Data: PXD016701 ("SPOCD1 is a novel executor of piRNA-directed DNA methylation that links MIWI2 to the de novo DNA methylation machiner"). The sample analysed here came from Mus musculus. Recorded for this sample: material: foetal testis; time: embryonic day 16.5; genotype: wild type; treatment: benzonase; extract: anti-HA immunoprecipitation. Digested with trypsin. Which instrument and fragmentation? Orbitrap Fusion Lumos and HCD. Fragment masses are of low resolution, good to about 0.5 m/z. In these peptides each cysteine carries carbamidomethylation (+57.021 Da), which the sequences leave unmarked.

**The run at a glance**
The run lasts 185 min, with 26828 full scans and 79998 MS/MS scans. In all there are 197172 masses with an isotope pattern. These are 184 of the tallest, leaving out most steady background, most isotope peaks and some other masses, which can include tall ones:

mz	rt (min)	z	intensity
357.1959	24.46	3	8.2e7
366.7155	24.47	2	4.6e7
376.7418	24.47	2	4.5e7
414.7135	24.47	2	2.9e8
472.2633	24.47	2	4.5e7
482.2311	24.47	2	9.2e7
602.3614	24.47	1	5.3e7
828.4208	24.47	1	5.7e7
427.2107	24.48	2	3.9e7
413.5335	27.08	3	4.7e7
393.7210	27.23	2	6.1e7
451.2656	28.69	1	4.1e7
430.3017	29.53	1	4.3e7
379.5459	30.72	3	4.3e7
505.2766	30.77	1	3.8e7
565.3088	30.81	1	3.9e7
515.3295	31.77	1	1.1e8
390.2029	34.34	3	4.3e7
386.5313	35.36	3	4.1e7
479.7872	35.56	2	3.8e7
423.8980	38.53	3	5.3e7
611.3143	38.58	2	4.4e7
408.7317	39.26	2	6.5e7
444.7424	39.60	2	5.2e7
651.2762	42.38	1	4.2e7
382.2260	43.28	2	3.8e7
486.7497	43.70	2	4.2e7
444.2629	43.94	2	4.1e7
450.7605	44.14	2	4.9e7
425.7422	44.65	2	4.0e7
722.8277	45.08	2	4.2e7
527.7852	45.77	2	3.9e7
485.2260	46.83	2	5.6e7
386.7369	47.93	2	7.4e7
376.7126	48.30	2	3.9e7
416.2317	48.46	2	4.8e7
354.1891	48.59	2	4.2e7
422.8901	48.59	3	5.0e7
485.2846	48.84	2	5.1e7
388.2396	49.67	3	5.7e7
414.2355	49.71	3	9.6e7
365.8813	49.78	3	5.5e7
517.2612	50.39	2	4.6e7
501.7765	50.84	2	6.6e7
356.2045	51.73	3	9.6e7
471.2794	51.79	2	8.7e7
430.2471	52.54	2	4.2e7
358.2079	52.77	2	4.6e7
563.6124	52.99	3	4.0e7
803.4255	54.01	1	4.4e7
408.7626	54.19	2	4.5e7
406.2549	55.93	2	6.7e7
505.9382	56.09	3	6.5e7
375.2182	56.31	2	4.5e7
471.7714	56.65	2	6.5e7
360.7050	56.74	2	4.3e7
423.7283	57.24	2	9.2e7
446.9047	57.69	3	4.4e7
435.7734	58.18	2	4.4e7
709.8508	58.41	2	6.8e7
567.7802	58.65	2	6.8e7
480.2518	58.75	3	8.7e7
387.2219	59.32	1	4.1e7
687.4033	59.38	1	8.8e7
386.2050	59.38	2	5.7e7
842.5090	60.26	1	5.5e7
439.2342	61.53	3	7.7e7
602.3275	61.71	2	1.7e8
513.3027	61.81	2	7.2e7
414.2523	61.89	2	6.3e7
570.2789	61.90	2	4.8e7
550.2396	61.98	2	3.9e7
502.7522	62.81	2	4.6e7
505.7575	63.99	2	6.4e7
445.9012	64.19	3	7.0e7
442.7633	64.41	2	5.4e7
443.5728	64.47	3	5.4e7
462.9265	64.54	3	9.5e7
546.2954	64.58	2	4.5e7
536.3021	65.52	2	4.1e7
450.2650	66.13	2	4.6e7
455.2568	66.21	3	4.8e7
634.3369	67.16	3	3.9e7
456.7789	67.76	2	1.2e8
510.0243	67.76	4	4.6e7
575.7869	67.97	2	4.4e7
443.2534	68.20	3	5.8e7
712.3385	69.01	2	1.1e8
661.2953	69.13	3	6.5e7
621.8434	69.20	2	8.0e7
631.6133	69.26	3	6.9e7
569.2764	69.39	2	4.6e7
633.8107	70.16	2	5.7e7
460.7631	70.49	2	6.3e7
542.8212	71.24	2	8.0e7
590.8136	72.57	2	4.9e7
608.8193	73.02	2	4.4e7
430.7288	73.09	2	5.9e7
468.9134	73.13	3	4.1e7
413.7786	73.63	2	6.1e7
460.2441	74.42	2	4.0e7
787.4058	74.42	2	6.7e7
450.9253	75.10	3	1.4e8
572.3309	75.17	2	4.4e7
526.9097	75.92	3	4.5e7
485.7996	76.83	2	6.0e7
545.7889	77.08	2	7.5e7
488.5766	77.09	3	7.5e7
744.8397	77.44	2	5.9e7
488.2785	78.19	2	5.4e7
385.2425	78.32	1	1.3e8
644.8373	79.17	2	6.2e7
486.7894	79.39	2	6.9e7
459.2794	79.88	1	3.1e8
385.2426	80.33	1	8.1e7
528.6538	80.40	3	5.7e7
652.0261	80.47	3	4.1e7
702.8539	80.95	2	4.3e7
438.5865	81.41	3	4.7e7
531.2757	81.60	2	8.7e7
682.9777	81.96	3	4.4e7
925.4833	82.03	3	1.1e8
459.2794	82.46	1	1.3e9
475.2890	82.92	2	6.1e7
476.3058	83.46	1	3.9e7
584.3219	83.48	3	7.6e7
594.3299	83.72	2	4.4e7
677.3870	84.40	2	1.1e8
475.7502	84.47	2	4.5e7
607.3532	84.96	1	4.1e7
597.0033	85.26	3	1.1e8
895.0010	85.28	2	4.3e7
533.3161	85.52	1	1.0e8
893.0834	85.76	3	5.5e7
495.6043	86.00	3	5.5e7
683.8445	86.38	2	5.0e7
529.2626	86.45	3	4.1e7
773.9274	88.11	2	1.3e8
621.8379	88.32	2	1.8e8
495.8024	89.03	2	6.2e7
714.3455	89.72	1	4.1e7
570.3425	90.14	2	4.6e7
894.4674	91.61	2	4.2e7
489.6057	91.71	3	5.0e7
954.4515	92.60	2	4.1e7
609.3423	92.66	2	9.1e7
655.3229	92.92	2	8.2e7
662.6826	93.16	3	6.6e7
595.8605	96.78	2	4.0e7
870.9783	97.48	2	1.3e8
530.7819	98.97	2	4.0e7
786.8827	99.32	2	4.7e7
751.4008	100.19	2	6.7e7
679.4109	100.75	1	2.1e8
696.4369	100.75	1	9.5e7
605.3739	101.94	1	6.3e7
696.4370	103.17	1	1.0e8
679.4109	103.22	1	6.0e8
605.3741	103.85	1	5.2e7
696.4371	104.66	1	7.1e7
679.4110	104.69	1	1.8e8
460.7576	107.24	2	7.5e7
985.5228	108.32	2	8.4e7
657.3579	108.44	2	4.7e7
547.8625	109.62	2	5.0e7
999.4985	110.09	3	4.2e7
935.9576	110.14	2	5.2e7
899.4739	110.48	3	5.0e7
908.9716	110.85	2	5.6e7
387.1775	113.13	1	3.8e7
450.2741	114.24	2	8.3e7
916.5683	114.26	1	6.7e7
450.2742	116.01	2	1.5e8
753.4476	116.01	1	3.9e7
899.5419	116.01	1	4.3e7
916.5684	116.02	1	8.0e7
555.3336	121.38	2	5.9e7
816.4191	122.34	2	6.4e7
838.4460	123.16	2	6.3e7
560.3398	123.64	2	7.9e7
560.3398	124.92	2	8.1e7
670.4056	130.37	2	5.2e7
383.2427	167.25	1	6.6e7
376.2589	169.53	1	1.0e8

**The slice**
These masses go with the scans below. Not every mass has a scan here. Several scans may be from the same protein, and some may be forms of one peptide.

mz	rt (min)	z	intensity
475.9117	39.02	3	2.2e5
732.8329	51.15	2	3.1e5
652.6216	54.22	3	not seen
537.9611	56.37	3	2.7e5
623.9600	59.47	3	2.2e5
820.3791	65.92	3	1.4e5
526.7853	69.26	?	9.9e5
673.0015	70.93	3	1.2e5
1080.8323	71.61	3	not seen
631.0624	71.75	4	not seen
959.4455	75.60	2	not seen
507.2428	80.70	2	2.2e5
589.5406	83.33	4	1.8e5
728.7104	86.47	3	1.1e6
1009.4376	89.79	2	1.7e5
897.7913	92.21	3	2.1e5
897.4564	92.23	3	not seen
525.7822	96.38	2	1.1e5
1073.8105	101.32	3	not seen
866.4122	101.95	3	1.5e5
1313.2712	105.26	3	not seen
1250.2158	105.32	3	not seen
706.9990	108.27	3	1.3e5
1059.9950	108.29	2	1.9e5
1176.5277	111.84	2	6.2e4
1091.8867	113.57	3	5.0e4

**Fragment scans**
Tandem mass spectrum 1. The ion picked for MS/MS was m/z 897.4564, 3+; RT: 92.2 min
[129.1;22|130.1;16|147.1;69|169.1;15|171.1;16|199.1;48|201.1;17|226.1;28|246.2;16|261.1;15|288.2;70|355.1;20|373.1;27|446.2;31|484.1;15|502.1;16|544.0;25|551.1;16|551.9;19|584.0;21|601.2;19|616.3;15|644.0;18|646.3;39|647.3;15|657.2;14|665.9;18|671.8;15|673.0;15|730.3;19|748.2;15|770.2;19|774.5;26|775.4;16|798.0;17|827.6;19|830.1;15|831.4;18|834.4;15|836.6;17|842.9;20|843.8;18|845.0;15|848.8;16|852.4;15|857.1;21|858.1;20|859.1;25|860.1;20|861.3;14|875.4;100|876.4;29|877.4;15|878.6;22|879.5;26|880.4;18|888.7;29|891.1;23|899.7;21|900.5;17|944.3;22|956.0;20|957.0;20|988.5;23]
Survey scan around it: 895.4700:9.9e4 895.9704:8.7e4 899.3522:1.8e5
Leading candidate: ILQCTKDNEVEQEDLTQSLSLVK
Conf.: almost certain
Protein: A-kinase anchor protein 13 (Akap13, E9Q394)
What each peak is: y1 +K (147.1) | y2 +V (246.2) | y4 +SL (446.2) | y6 +SL (646.3) | y7 +Q (774.5) | y8 +T (875.4) | y9 +L (988.5) | b3 +ILQ (355.1) | b5 +CT (616.3) | b9²⁺ (551.9) | b10²⁺ +V (601.2) | b11²⁺ +E (665.9) | b12²⁺ +Q (730.3) | a2 (199.1) | a7 (831.4) | y6 13C (647.3) | y7 13C (775.4) | y8 13C (876.4)

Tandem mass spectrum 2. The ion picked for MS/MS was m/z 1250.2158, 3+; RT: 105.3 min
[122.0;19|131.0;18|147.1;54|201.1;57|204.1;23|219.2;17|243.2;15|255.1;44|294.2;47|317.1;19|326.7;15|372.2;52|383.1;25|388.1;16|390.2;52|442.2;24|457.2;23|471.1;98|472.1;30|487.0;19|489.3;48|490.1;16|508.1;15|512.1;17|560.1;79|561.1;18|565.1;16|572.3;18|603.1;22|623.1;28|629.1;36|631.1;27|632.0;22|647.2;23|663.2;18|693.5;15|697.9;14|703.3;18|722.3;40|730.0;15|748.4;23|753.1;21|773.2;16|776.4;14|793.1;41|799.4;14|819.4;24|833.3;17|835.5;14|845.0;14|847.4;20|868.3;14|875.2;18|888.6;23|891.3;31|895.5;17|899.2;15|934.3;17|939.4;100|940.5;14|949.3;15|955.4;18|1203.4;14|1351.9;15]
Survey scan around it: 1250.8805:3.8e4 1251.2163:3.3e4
Leading candidate: [+42.0106]-MESVAAESSPALENEHFQETPESNNSVYTSFM[+15.9949]K
Conf.: highly likely
Protein: 5'-AMP-activated protein kinase subunit gamma-1 (Prkag1, O54950)
What each peak is: y1 +K (147.1) | y2 +M[+15.9949] (294.2) | y5 +TSF (629.1) | y7 +VY (891.3) | y11²⁺ (647.2) | y20²⁺ (1203.4) | b3 +[+42.0106]-MES (390.2) | b4 +V (489.3) | b5 +A (560.1) | b6 +A (631.1) | b8 +ES (847.4) | b9 +S (934.3) | b4-H2O (471.1) | y16²⁺ or y24³⁺ (939.4) | b4-H2O 13C (472.1) | b4 13C (490.1) | b5 13C (561.1)

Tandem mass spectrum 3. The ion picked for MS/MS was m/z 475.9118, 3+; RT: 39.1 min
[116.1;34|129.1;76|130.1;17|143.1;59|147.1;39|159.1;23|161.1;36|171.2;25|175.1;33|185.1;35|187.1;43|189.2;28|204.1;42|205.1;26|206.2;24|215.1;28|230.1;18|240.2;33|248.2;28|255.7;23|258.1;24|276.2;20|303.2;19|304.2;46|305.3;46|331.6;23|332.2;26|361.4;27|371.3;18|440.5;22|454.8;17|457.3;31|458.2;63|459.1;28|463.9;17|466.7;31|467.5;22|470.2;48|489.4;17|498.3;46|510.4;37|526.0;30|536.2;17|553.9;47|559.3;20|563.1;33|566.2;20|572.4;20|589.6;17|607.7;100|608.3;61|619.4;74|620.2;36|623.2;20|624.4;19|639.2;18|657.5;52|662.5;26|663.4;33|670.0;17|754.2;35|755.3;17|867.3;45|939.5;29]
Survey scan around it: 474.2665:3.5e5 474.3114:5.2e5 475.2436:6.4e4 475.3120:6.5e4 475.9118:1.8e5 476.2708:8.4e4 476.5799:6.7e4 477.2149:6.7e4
Leading candidate: STIEKLDEPHEK
Conf.: almost certain
Protein: Ras GTPase-activating protein 2 (Rasa2, P58069)
What each peak is: y1 +K (147.1) | y2 +E (276.2) | y4 +PH (510.4) | y4²⁺ (255.7) | y5 +E (639.2) | y6 +D (754.2) | y7 +L (867.3) | y8²⁺ +K (498.3) | y9²⁺ +E (563.1) | y10²⁺ +I (619.4) | y11²⁺ +T (670.0) | b2 +ST (189.2) | b5 +IEK (559.3) | y1-H2O (129.1) | y2-H2O (258.1) | y8-H2O²⁺ (489.4) | a2 (161.1) | parent-H2O³⁺ (470.2) | y6 13C (755.3)

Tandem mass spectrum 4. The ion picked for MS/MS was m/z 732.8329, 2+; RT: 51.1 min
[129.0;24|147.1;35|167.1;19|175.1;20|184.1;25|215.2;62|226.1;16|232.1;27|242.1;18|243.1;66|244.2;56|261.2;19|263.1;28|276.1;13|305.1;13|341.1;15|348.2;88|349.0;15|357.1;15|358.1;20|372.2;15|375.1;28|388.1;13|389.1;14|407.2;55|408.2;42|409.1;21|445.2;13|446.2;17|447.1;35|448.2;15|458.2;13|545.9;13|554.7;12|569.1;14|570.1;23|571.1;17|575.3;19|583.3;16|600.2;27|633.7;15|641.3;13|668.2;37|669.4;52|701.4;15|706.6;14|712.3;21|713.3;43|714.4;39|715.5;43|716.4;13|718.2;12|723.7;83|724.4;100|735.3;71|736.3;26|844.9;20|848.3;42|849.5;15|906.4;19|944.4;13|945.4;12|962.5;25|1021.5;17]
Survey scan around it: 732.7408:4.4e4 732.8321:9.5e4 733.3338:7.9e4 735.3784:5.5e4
Leading candidate: QMDQNLCQVSNK
Conf.: almost certain
Protein: A-kinase anchor protein 13 (Akap13, E9Q394)
What each peak is: y1 +K (147.1) | y2 +N (261.2) | y3 +S (348.2) | y4 +V (447.1) | y5 +Q (575.3) | y6 +C (735.3) | y7 +L (848.3) | y8 +N (962.5) | y9²⁺ +Q (545.9) | b3 +QMD (375.1) | y1-H2O (129.0) | y2-H2O (243.1) | y8-H2O (944.4) | b2-H2O (242.1) | b3-H2O (357.1) | b3-NH3 (358.1) | b5-NH3 (600.2) | b6-H2O (712.3) | b6-NH3 (713.3) | a2 (232.1) | parent-H2O²⁺ (723.7) | y6 13C (736.3) | y7 13C (849.5)

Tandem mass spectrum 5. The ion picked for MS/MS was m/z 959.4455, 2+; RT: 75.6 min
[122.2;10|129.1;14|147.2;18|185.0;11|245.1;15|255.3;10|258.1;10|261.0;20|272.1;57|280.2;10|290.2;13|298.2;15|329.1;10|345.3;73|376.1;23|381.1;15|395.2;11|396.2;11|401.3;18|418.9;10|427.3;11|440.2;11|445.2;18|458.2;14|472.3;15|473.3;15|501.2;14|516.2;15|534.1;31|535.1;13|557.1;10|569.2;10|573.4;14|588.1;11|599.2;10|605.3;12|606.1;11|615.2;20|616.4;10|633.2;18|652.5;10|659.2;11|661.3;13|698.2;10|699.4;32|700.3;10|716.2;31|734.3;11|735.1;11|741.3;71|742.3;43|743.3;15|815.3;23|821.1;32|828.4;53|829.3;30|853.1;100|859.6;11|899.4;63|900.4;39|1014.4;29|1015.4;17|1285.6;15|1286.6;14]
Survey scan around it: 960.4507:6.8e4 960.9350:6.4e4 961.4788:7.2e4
Leading candidate: SAMEDVTVADASPATAEPR
Conf.: almost certain
Protein: A-kinase anchor protein 13 (Akap13, E9Q394)
What each peak is: y2 +PR (272.1) | y3 +E (401.3) | y4 +A (472.3) | y5 +T (573.4) | y7 +PA (741.3) | y8 +S (828.4) | y9 +A (899.4) | y10 +D (1014.4) | y13 +TVA (1285.6) | b3 +SAM (290.2) | b5 +ED (534.1) | b6 +V (633.2) | b7 +T (734.3) | b5-H2O (516.2) | b6-H2O (615.2) | b7-H2O (716.2) | b8-H2O (815.3) | a6 (605.3) | b5 13C (535.1) | y7 13C (742.3) | y8 13C (829.3) | y9 13C (900.4) | y10 13C (1015.4) | y13 13C (1286.6)

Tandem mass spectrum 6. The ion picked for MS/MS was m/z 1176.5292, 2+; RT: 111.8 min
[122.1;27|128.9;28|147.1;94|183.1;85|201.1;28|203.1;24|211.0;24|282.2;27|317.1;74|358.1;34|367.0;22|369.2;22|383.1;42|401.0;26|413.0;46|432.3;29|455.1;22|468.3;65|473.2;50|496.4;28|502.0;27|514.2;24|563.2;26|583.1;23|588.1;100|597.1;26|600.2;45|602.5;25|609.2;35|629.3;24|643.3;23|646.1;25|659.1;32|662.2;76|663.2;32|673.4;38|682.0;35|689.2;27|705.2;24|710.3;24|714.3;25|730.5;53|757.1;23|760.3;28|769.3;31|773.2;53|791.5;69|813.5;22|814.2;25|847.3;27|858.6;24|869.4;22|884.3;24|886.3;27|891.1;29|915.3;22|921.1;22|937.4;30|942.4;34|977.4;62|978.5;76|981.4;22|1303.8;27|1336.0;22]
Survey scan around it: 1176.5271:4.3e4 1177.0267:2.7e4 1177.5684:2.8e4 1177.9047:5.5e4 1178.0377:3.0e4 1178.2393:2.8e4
Leading candidate: ESSPLFDDGQLWGEETEDGIK
Conf.: highly likely
Protein: Kinetochore protein NDC80 homolog (Ndc80, Q9D0F1)
What each peak is: y1 +K (147.1) | y3 +GI (317.1) | y4 +D (432.3) | y6 +TE (662.2) | y7 +E (791.5) | y9 +GE (977.4) | b4 (401.0) | b5 +L (514.2) | b4-H2O (383.1) | b6-H2O (643.3) | y6 13C (663.2)

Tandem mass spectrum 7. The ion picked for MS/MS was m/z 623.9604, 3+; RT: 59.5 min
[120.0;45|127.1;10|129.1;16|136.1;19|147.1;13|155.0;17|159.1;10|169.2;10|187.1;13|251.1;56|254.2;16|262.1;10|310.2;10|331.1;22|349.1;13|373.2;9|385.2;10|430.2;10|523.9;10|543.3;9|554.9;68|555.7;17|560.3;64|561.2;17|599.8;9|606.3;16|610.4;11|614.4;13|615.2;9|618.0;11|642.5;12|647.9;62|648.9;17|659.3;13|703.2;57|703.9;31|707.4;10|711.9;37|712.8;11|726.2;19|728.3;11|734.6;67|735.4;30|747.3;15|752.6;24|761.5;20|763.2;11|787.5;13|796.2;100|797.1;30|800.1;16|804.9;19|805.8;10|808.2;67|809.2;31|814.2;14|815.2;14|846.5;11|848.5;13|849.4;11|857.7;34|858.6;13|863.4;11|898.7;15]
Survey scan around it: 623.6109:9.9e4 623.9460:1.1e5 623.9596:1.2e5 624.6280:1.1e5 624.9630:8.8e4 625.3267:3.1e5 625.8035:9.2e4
Leading candidate: GGFSVQGEPSGAHVPCQR
Conf.: almost certain
Protein: Protein KHNYN (Khnyn, Q80U38)
What each peak is: y4 (560.3) | y5 +V (659.3) | y6 +H (796.2) | y10²⁺ (554.9) | y12²⁺ +GE (647.9) | y13²⁺ +Q (711.9) | y14²⁺ +V (761.5) | y15²⁺ +S (804.9) | b3 +GGF (262.1) | b4 +S (349.1) | b13²⁺ (606.3) | b17²⁺ (848.5) | y4-NH3 (543.3) | b4-H2O (331.1) | b9²⁺ or b5-H2O (430.2) | immonium F (120.0) | y4 13C (561.2) | y6 13C (797.1)

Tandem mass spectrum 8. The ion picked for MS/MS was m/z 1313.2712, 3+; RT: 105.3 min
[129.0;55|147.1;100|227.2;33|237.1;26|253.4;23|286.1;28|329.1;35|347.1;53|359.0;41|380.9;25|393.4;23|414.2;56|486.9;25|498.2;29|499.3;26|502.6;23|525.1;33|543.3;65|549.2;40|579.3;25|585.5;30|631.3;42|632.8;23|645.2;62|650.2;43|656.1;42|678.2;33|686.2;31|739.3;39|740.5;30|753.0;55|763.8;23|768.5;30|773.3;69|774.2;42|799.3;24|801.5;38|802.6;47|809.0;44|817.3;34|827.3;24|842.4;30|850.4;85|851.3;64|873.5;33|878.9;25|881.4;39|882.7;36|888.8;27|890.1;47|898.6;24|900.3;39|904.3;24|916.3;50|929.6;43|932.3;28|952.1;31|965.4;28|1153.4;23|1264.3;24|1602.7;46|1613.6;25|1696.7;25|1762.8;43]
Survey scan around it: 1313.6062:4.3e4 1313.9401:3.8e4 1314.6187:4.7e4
Leading candidate: ASLPESTMVQPSTQELCTTLCPEDPQADTVTSDTVK as its M+1 isotope
Conf.: highly likely
Protein: A-kinase anchor protein 13 (Akap13, E9Q394)
What each peak is: y1 +K (147.1) | y3 +TV (347.1) | y5 +SD (549.2) | y6 +T (650.2) | y8 +TV (850.4) | y9 +D (965.4) | y12²⁺ +PQA (631.3) | y15 +PED (1602.7) | y16 +C (1762.8) | b5 (498.2) | b7 +ST (686.2) | b8 +M (817.3) | b9 +V (916.3) | y1-H2O (129.0) | b8-H2O (799.3)

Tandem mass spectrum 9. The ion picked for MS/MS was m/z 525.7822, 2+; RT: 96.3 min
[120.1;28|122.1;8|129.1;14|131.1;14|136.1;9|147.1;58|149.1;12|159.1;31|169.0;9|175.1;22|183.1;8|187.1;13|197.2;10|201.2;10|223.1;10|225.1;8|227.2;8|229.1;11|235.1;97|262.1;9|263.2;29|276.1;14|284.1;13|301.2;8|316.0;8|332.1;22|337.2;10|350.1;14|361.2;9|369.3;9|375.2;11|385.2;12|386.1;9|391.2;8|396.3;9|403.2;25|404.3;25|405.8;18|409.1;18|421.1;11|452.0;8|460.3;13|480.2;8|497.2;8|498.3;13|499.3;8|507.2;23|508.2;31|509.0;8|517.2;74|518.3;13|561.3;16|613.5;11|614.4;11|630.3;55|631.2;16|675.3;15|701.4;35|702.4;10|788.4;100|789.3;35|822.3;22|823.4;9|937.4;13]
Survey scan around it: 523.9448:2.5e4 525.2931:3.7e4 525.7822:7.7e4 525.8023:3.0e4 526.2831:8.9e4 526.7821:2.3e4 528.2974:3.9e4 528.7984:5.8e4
Leading candidate: DFSALLQTR
Conf.: almost certain
Protein: Protein KHNYN (Khnyn, Q80U38)
What each peak is: y1 +R (175.1) | y2 +T (276.1) | y4 +LQ (517.2) | y5 +L (630.3) | y5²⁺ (316.0) | y6 +A (701.4) | y7 +S (788.4) | b2 +DF (263.2) | b3 +S (350.1) | b4 +A (421.1) | b3-H2O (332.1) | b4-H2O (403.2) | a2 (235.1) | immonium F (120.1) | y4 13C (518.3) | y5 13C (631.2) | y6 13C (702.4) | y7 13C (789.3)

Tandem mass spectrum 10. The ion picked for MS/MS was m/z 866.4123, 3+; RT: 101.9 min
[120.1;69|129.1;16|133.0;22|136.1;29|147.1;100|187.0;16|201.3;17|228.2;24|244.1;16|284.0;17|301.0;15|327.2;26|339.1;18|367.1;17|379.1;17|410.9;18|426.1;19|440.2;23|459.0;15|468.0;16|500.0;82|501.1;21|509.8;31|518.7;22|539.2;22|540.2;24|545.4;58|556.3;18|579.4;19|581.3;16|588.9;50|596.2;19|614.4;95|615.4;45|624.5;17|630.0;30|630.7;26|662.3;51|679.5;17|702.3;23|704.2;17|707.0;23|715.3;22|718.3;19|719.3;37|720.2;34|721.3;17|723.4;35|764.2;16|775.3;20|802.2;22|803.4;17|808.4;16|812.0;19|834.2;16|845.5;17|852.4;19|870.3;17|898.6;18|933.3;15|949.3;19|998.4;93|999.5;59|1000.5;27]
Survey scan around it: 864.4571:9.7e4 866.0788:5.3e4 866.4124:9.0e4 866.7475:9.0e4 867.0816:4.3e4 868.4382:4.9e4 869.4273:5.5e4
Leading candidate: QLENAYTESACAFLPGETPQIEK as its M+1 isotope
Conf.: highly likely
Protein: A-kinase anchor protein 13 (Akap13, E9Q394)
What each peak is: y1 +K (147.1) | y5 (614.4) | y6 +T (715.3) | y9 +PGE (998.4) | y9²⁺ (500.0) | y11²⁺ +FL (630.0) | b5 (556.3) | b6 +Y (719.3) | b8 +TE (949.3) | y1-H2O (129.1) | b5-NH3 (539.2) | b6-NH3 (702.3) | immonium F (120.1) | immonium Y (136.1) | y5 13C (615.4) | y9 13C (999.5)

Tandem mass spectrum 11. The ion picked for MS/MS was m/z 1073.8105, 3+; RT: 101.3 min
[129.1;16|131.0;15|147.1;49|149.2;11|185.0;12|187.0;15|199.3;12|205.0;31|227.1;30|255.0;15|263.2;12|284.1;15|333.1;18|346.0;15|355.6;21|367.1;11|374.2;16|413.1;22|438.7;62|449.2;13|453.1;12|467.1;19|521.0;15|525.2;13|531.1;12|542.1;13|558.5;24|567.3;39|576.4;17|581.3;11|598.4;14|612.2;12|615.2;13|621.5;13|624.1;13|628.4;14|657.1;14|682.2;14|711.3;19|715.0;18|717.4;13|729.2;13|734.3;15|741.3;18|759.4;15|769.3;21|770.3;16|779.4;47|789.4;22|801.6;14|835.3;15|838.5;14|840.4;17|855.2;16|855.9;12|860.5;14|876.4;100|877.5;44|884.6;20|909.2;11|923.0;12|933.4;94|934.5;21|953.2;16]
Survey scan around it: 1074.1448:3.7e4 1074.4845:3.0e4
Leading candidate: ILAPGEEENLEFEEDEEGGAGAGPPDSFSAR
Conf.: highly likely
Protein: Axin interactor, dorsalization-associated protein (Aida, Q8C4Q6)
What each peak is: y3 +SAR (333.1) | y5 +SF (567.3) | y5²⁺ (284.1) | y6 +D (682.2) | y7 +P (779.4) | y8 +P (876.4) | y8²⁺ (438.7) | y9 +G (933.4) | b2 +IL (227.1) | b6 (581.3) | b16²⁺ (923.0) | y8 13C (877.5) | y9 13C (934.5)

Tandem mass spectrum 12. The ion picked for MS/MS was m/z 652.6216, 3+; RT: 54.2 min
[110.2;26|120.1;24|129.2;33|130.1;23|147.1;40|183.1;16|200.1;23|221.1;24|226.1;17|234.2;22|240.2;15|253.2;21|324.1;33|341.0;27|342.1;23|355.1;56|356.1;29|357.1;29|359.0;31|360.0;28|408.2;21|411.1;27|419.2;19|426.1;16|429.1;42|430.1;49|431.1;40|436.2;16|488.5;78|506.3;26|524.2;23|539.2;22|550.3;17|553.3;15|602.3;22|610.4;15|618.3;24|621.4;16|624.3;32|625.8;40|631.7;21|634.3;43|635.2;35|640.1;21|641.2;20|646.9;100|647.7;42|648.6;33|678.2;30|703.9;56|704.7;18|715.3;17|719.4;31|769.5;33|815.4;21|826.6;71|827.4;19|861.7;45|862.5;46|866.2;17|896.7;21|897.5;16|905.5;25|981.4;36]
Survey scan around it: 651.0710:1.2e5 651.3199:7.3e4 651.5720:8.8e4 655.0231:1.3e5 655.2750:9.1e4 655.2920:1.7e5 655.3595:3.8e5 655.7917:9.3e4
Leading candidate: RAETFGGFDCHQMNASK
Conf.: almost certain
Protein: A-kinase anchor protein 13 (Akap13, E9Q394)
What each peak is: y1 +K (147.1) | y2 +S (234.2) | y4 +NA (419.2) | y5 +M (550.3) | y6 +Q (678.2) | y7 +H (815.4) | y7²⁺ (408.2) | y8²⁺ +C (488.5) | b3 +RAE (357.1) | b7 (719.4) | b9 +FD (981.4) | b11²⁺ +CH (640.1) | b12²⁺ +Q (703.9) | b13²⁺ +M (769.5) | b14²⁺ +N (826.6) | b15²⁺ +A (861.7) | b16²⁺ +S (905.5) | a2 (200.1) | a1 or y1-H2O (129.2) | parent-H2O³⁺ (646.9) | immonium H (110.2) | immonium F (120.1)

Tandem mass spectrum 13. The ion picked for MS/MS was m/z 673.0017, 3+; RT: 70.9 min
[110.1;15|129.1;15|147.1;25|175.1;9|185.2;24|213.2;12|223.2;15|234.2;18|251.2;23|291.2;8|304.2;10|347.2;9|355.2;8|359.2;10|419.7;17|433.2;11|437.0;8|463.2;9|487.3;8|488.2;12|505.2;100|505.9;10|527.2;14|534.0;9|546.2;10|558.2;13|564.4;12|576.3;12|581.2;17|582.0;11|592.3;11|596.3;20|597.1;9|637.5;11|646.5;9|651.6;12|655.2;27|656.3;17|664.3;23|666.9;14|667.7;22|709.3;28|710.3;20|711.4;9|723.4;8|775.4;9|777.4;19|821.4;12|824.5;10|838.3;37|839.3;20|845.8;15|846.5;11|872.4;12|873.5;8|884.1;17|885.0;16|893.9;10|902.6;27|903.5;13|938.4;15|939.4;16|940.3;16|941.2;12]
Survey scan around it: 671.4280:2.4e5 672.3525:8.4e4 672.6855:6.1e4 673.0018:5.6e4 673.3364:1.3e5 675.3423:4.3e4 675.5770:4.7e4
Leading candidate: HLEDTLEQLNTMKTESK
Conf.: almost certain
Protein: Kinetochore protein NDC80 homolog (Ndc80, Q9D0F1)
What each peak is: y1 +K (147.1) | y2 +S (234.2) | y5 +KTE (592.3) | y6 +M (723.4) | y7 +T (824.5) | y8 +N (938.4) | b2 +HL (251.2) | b5 +EDT (596.3) | b6 +L (709.3) | b6²⁺ (355.2) | b7 +E (838.3) | b7²⁺ (419.7) | b13²⁺ (777.4) | y1-H2O (129.1) | a2 (223.2) | b5 13C (597.1) | b7 13C (839.3)

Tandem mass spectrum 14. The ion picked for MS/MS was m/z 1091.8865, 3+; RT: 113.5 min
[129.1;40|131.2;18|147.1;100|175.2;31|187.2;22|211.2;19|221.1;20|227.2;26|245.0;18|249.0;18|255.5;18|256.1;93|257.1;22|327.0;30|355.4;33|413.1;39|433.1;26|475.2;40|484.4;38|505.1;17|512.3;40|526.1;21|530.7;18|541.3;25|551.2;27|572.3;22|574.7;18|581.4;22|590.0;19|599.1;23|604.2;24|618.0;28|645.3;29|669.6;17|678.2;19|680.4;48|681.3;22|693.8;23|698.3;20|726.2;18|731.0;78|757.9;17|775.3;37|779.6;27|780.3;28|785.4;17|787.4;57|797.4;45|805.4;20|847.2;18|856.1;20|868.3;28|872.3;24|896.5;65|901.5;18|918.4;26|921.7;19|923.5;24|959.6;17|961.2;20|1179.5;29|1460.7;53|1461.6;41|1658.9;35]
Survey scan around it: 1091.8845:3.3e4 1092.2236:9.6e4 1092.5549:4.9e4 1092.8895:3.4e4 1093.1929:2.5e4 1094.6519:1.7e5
Leading candidate: AALVSDFTLPEEGVSVVVPESSTALGQDGKDR
Conf.: highly likely
Protein: A-kinase anchor protein 13 (Akap13, E9Q394)
What each peak is: y1 +R (175.2) | y4 +GKD (475.2) | y7 +GQD (775.3) | y9 +AL (959.6) | y10²⁺ +T (530.7) | y12²⁺ +SS (618.0) | y14 +PE (1460.7) | y14²⁺ (731.0) | y16 +VV (1658.9) | b3 +AAL (256.1) | b4 +V (355.4) | b8 (805.4) | b9 +L (918.4) | y5-H2O (572.3) | b8-H2O (787.4) | y14 13C (1461.6)

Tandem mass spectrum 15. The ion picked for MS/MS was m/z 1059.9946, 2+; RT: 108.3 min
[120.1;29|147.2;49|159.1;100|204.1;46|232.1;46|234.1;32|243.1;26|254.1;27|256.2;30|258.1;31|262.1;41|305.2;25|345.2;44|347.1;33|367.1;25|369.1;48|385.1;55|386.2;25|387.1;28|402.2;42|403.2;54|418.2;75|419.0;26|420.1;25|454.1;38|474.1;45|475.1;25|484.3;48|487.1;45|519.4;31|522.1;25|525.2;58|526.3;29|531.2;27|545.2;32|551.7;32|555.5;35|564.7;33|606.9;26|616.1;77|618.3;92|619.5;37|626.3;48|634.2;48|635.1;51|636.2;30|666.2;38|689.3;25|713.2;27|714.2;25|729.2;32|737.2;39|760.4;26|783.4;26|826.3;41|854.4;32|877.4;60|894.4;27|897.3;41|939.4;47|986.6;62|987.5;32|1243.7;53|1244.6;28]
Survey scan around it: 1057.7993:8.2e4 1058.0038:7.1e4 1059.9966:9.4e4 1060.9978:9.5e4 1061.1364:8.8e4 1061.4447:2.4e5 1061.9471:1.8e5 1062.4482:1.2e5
Leading candidate: ESWCAIEPCPEAASLLASK
Conf.: almost certain
Protein: A-kinase anchor protein 13 (Akap13, E9Q394)
What each peak is: y1 +K (147.2) | y2 +S (234.1) | y3 +A (305.2) | y4 +L (418.2) | y5 +L (531.2) | y6 +S (618.3) | y7 +A (689.3) | y8 +A (760.4) | y10 +PE (986.6) | y12 +PC (1243.7) | b3 +ESW (403.2) | b5 +CA (634.2) | b3-H2O (385.1) | b4-H2O (545.2) | immonium W (159.1) | y4 13C (419.0) | y6 13C (619.5) | y10 13C (987.5) | y12 13C (1244.6)

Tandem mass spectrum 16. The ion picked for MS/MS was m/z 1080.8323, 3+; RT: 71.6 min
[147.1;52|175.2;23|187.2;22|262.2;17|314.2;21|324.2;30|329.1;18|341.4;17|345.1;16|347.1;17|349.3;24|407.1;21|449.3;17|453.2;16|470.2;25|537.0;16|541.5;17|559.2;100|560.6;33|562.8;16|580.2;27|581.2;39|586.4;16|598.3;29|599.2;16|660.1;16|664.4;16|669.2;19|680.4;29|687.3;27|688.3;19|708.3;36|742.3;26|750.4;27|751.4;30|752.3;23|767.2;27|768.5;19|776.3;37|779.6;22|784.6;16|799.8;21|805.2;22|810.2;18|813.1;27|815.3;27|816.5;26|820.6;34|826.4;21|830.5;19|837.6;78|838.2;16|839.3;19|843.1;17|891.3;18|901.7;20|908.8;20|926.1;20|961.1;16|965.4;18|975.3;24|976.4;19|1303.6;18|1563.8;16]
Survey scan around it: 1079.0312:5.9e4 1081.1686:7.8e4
Leading candidate: EGLPSCGNRNEVTGTNYSGVATCQQPLSSR as its M+1 isotope
Conf.: highly likely
Protein: A-kinase anchor protein 13 (Akap13, E9Q394)
What each peak is: y2 +SR (262.2) | y3 +S (349.3) | y5 +PL (559.2) | y6 +Q (687.3) | y8 +CQ (975.3) | y12 (1303.6) | b2 +EG (187.2) | y6-H2O (669.2) | y1 or y3²⁺ (175.2) | y7 or b8 (815.3) | y8 13C (976.4)

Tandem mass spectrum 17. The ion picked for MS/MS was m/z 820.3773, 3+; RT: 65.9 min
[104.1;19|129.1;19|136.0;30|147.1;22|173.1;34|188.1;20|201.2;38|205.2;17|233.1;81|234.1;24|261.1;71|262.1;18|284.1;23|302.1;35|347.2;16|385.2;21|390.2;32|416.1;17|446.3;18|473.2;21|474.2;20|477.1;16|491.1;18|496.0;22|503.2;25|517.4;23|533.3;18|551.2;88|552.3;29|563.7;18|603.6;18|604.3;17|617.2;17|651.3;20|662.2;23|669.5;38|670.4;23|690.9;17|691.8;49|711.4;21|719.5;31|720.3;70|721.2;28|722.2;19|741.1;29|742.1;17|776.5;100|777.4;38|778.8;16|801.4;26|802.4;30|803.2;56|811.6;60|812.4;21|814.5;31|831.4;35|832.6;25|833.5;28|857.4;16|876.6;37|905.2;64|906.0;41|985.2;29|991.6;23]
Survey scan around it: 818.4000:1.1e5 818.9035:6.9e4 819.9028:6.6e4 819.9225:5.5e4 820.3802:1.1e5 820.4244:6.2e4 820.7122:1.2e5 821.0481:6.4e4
Leading candidate: MEETCGSIAVYQGPQKEPGYSK
Conf.: almost certain
Protein: Ras GTPase-activating protein 2 (Rasa2, P58069)
What each peak is: y1 +K (147.1) | y5 (551.2) | y9²⁺ (517.4) | y12²⁺ +YQG (691.8) | y13²⁺ +V (741.1) | y14²⁺ +A (776.5) | y16²⁺ +SI (876.6) | y17²⁺ +G (905.2) | y18²⁺ +C (985.2) | b2 +ME (261.1) | b3 +E (390.2) | b4 +T (491.1) | b5 +C (651.3) | y1-H2O (129.1) | y5-H2O (533.3) | b4-H2O (473.2) | a2 (233.1) | parent-H2O³⁺ (814.5) | immonium M (104.1) | immonium Y (136.0) | y5 13C (552.3)

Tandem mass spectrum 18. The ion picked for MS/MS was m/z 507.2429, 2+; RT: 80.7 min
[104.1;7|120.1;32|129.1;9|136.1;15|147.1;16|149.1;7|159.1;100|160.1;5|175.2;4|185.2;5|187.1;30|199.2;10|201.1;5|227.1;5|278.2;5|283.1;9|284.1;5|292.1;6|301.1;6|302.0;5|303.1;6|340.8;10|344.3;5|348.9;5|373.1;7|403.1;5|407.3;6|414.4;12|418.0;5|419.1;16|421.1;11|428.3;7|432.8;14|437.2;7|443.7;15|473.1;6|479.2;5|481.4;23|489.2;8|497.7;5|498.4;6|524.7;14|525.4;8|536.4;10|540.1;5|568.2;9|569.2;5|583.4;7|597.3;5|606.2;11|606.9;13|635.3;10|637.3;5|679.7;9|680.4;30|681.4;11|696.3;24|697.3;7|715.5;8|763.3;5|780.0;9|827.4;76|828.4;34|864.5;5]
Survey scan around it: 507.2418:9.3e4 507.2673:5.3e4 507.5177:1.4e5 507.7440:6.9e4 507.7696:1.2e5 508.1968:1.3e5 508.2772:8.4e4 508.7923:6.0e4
Leading candidate: SVMCEFLK
Conf.: highly likely
Protein: Ras GTPase-activating protein 2 (Rasa2, P58069)
What each peak is: y1 +K (147.1) | y3 +FL (407.3) | y4 +E (536.4) | y5 +C (696.3) | y6 +M (827.4) | y6²⁺ (414.4) | b2 +SV (187.1) | y1-H2O (129.1) | a2 (159.1) | immonium M (104.1) | immonium F (120.1) | y5 13C (697.3) | y6 13C (828.4)

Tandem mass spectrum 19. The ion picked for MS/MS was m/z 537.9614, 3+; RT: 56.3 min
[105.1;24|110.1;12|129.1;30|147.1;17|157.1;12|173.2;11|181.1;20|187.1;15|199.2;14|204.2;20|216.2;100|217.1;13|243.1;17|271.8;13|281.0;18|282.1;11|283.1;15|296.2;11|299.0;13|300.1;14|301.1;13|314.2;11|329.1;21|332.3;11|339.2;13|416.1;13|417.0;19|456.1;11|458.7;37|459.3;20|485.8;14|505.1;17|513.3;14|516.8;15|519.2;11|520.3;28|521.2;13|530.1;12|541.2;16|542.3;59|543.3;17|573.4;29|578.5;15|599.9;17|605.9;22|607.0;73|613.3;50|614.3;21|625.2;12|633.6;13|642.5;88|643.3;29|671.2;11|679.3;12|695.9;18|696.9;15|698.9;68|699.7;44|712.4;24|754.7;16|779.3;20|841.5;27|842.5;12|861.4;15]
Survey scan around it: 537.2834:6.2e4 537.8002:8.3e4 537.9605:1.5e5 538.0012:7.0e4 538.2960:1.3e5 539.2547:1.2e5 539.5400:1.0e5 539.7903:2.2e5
Leading candidate: SQLAGGGAEEVAPLKGK
Conf.: almost certain
Protein: Protein KHNYN (Khnyn, Q80U38)
What each peak is: y1 +K (147.1) | y2 +G (204.2) | y3 +K (332.3) | y5 +PL (542.3) | y5²⁺ (271.8) | y6 +A (613.3) | y7 +V (712.4) | y8 +E (841.5) | y9²⁺ +E (485.8) | y12²⁺ +GGA (578.5) | y13²⁺ +G (607.0) | y14²⁺ +A (642.5) | y15²⁺ +L (698.9) | b2 +SQ (216.2) | b3 +L (329.1) | y1-H2O (129.1) | y2-NH3 (187.1) | y3-H2O (314.2) | y5 13C (543.3) | y6 13C (614.3) | y8 13C (842.5)

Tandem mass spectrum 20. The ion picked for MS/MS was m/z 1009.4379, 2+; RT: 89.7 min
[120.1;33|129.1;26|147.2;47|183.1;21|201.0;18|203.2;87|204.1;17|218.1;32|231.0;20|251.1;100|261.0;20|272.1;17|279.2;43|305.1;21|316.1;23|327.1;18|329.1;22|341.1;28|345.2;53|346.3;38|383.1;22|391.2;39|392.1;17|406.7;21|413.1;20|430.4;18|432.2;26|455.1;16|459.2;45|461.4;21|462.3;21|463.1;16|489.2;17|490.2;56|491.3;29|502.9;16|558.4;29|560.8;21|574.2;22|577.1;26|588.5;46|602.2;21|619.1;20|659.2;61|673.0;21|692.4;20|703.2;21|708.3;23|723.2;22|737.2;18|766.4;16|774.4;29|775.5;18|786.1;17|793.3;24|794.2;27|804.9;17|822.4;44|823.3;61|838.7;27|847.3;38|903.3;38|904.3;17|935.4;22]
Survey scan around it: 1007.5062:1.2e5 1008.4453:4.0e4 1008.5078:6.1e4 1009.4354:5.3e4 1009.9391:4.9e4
Leading candidate: FMTGADSFEEEDAELQAK
Conf.: almost certain
Protein: Kinetochore protein NDC80 homolog (Ndc80, Q9D0F1)
What each peak is: y1 +K (147.2) | y2 +A (218.1) | y4 +LQ (459.2) | y5 +E (588.5) | y6 +A (659.2) | y7 +D (774.4) | y8 +E (903.3) | b2 +FM (279.2) | y1-H2O (129.1) | y3-NH3 (329.1) | b2-H2O (261.0) | b5-H2O (490.2) | b7-H2O (692.4) | a2 (251.1) | y7 13C (775.5) | y8 13C (904.3)

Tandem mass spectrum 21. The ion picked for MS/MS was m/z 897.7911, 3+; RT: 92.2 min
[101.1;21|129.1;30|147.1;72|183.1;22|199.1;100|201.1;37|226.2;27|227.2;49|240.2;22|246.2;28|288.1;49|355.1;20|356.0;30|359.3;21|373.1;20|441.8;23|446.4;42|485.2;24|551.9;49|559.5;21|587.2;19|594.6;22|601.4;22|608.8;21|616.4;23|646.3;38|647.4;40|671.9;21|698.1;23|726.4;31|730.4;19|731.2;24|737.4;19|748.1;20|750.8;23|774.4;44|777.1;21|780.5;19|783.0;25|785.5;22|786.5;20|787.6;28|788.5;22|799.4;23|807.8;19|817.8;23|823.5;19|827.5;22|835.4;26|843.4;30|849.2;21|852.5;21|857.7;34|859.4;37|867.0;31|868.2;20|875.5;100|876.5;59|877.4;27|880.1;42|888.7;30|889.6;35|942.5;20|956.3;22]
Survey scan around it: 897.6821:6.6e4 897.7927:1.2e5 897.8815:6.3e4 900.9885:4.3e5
Leading candidate: ILQCTKDNEVEQEDLTQSLSLVK as its M+1 isotope
Conf.: almost certain
Protein: A-kinase anchor protein 13 (Akap13, E9Q394)
What each peak is: y1 +K (147.1) | y2 +V (246.2) | y3 +L (359.3) | y4 +S (446.4) | y5 +L (559.5) | y6 +S (646.3) | y7 +Q (774.4) | y8 +T (875.5) | b2 +IL (227.2) | b3 +Q (355.1) | b5 +CT (616.4) | b9²⁺ (551.9) | b10²⁺ +V (601.4) | y1-H2O (129.1) | b13-H2O²⁺ (785.5) | a2 (199.1) | b6-H2O or y19³⁺ (726.4) | b7 or y15²⁺ (859.4) | y8 13C (876.5)

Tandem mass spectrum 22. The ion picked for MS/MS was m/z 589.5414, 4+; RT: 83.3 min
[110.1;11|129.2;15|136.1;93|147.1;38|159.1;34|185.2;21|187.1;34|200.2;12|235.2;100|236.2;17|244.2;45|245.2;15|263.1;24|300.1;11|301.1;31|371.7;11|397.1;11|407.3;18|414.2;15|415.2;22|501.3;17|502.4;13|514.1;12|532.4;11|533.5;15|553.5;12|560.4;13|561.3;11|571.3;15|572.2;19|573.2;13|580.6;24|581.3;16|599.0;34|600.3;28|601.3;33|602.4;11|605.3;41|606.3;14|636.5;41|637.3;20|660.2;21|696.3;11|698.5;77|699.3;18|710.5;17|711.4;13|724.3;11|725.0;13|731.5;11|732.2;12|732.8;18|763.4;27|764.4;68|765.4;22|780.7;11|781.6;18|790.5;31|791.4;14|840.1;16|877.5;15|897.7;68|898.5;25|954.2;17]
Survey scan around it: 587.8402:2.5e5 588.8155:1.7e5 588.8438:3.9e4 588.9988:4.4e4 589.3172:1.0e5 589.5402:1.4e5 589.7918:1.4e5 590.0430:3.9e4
Leading candidate: YVDAIDVCHQVLEAHPTYPK
Conf.: almost certain
Protein: Tetratricopeptide repeat protein 21B (Ttc21b, Q0HA38)
What each peak is: y1 +K (147.1) | y2 +P (244.2) | y3 +Y (407.3) | y5 +PT (605.3) | y12²⁺ (710.5) | y13²⁺ +C (790.5) | y14²⁺ +V (840.1) | y15²⁺ +D (897.7) | y15³⁺ (599.0) | y16²⁺ +I (954.2) | y16³⁺ (636.5) | b2 +YV (263.1) | b10²⁺ (601.3) | y6-H2O (724.3) | a2 (235.2) | y18³⁺ or b12-H2O²⁺ (698.5) | immonium H (110.1) | immonium Y (136.1) | y5 13C (606.3)

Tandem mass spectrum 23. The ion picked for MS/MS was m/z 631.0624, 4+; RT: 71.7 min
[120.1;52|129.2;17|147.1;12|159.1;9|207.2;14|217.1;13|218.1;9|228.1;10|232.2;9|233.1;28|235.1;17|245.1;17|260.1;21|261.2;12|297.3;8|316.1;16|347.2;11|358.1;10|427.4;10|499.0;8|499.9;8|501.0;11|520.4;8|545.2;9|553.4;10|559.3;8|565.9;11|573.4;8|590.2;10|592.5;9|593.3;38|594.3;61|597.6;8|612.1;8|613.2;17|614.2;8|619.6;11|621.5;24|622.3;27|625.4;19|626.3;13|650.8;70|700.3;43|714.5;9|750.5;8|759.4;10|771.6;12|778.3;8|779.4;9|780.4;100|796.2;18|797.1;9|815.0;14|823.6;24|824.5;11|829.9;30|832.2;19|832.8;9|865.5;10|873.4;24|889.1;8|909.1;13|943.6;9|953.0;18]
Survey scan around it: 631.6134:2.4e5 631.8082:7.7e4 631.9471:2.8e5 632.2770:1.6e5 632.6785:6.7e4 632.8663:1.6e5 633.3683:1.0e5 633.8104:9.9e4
Leading candidate: FLDEISSTETKESSGTSEPVHLK
Conf.: almost certain
Protein: Ras GTPase-activating protein 2 (Rasa2, P58069)
What each peak is: y1 +K (147.1) | y2 +L (260.1) | y5 +PVH (593.3) | y5²⁺ (297.3) | y13²⁺ (700.3) | y14²⁺ +T (750.5) | y15²⁺ +E (815.0) | y16²⁺ +T (865.5) | y17²⁺ +S (909.1) | y1-H2O (129.2) | b3-H2O (358.1) | a2 (233.1) | immonium F (120.1)

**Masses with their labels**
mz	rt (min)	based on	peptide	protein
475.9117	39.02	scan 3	STIEKLDEPHEK	Rasa2
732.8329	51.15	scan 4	QMDQNLCQVSNK	Akap13
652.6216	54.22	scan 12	RAETFGGFDCHQMNASK	Akap13
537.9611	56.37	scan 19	SQLAGGGAEEVAPLKGK	Khnyn
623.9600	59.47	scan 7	GGFSVQGEPSGAHVPCQR	Khnyn
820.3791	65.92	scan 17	MEETCGSIAVYQGPQKEPGYSK	Rasa2
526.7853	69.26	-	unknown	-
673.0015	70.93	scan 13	HLEDTLEQLNTMKTESK	Ndc80
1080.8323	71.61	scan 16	EGLPSCGNRNEVTGTNYSGVATCQQPLSSR as its M+1 isotope	Akap13
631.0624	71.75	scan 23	FLDEISSTETKESSGTSEPVHLK	Rasa2
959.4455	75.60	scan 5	SAMEDVTVADASPATAEPR	Akap13
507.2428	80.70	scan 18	SVMCEFLK	Rasa2
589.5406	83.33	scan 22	YVDAIDVCHQVLEAHPTYPK	Ttc21b
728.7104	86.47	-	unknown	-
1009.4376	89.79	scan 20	FMTGADSFEEEDAELQAK	Ndc80
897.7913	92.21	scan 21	ILQCTKDNEVEQEDLTQSLSLVK as its M+1 isotope	Akap13
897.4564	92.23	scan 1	ILQCTKDNEVEQEDLTQSLSLVK	Akap13
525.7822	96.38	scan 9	DFSALLQTR	Khnyn
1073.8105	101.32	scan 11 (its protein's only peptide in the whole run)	ILAPGEEENLEFEEDEEGGAGAGPPDSFSAR	Aida (rests on one peptide)
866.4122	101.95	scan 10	QLENAYTESACAFLPGETPQIEK as its M+1 isotope	Akap13
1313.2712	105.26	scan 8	ASLPESTMVQPSTQELCTTLCPEDPQADTVTSDTVK as its M+1 isotope	Akap13
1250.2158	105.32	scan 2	[+42.0106]-MESVAAESSPALENEHFQETPESNNSVYTSFM[+15.9949]K	Prkag1
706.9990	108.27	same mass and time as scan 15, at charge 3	ESWCAIEPCPEAASLLASK	Akap13
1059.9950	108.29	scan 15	ESWCAIEPCPEAASLLASK	Akap13
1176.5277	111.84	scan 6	ESSPLFDDGQLWGEETEDGIK	Ndc80
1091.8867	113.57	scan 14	AALVSDFTLPEEGVSVVVPESSTALGQDGKDR	Akap13

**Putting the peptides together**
- Scans 1, 4, 5, 8, 10, 12, 14, 15, 16 and 21: 9 peptides of A-kinase anchor protein 13 (Akap13, E9Q394). These scans cover residues 412-441, 682-717, 887-918, 1066-1084, 1258-1280, 1357-1375, 2123-2145, 2428-2444 and 2643-2654 of its 2776 residues.
- Scans 3, 17, 18 and 23: 4 peptides of Ras GTPase-activating protein 2 (Rasa2, P58069). These scans cover residues 563-570, 584-606, 774-795 and 813-824 of its 847 residues.
- Scans 6, 13 and 20: 3 peptides of Kinetochore protein NDC80 homolog (Ndc80, Q9D0F1). These scans cover residues 200-220, 236-253 and 481-497 of its 642 residues.
- Scans 7, 9 and 19: 3 peptides of Protein KHNYN (Khnyn, Q80U38). These scans cover residues 163-171, 285-301 and 313-330 of its 671 residues.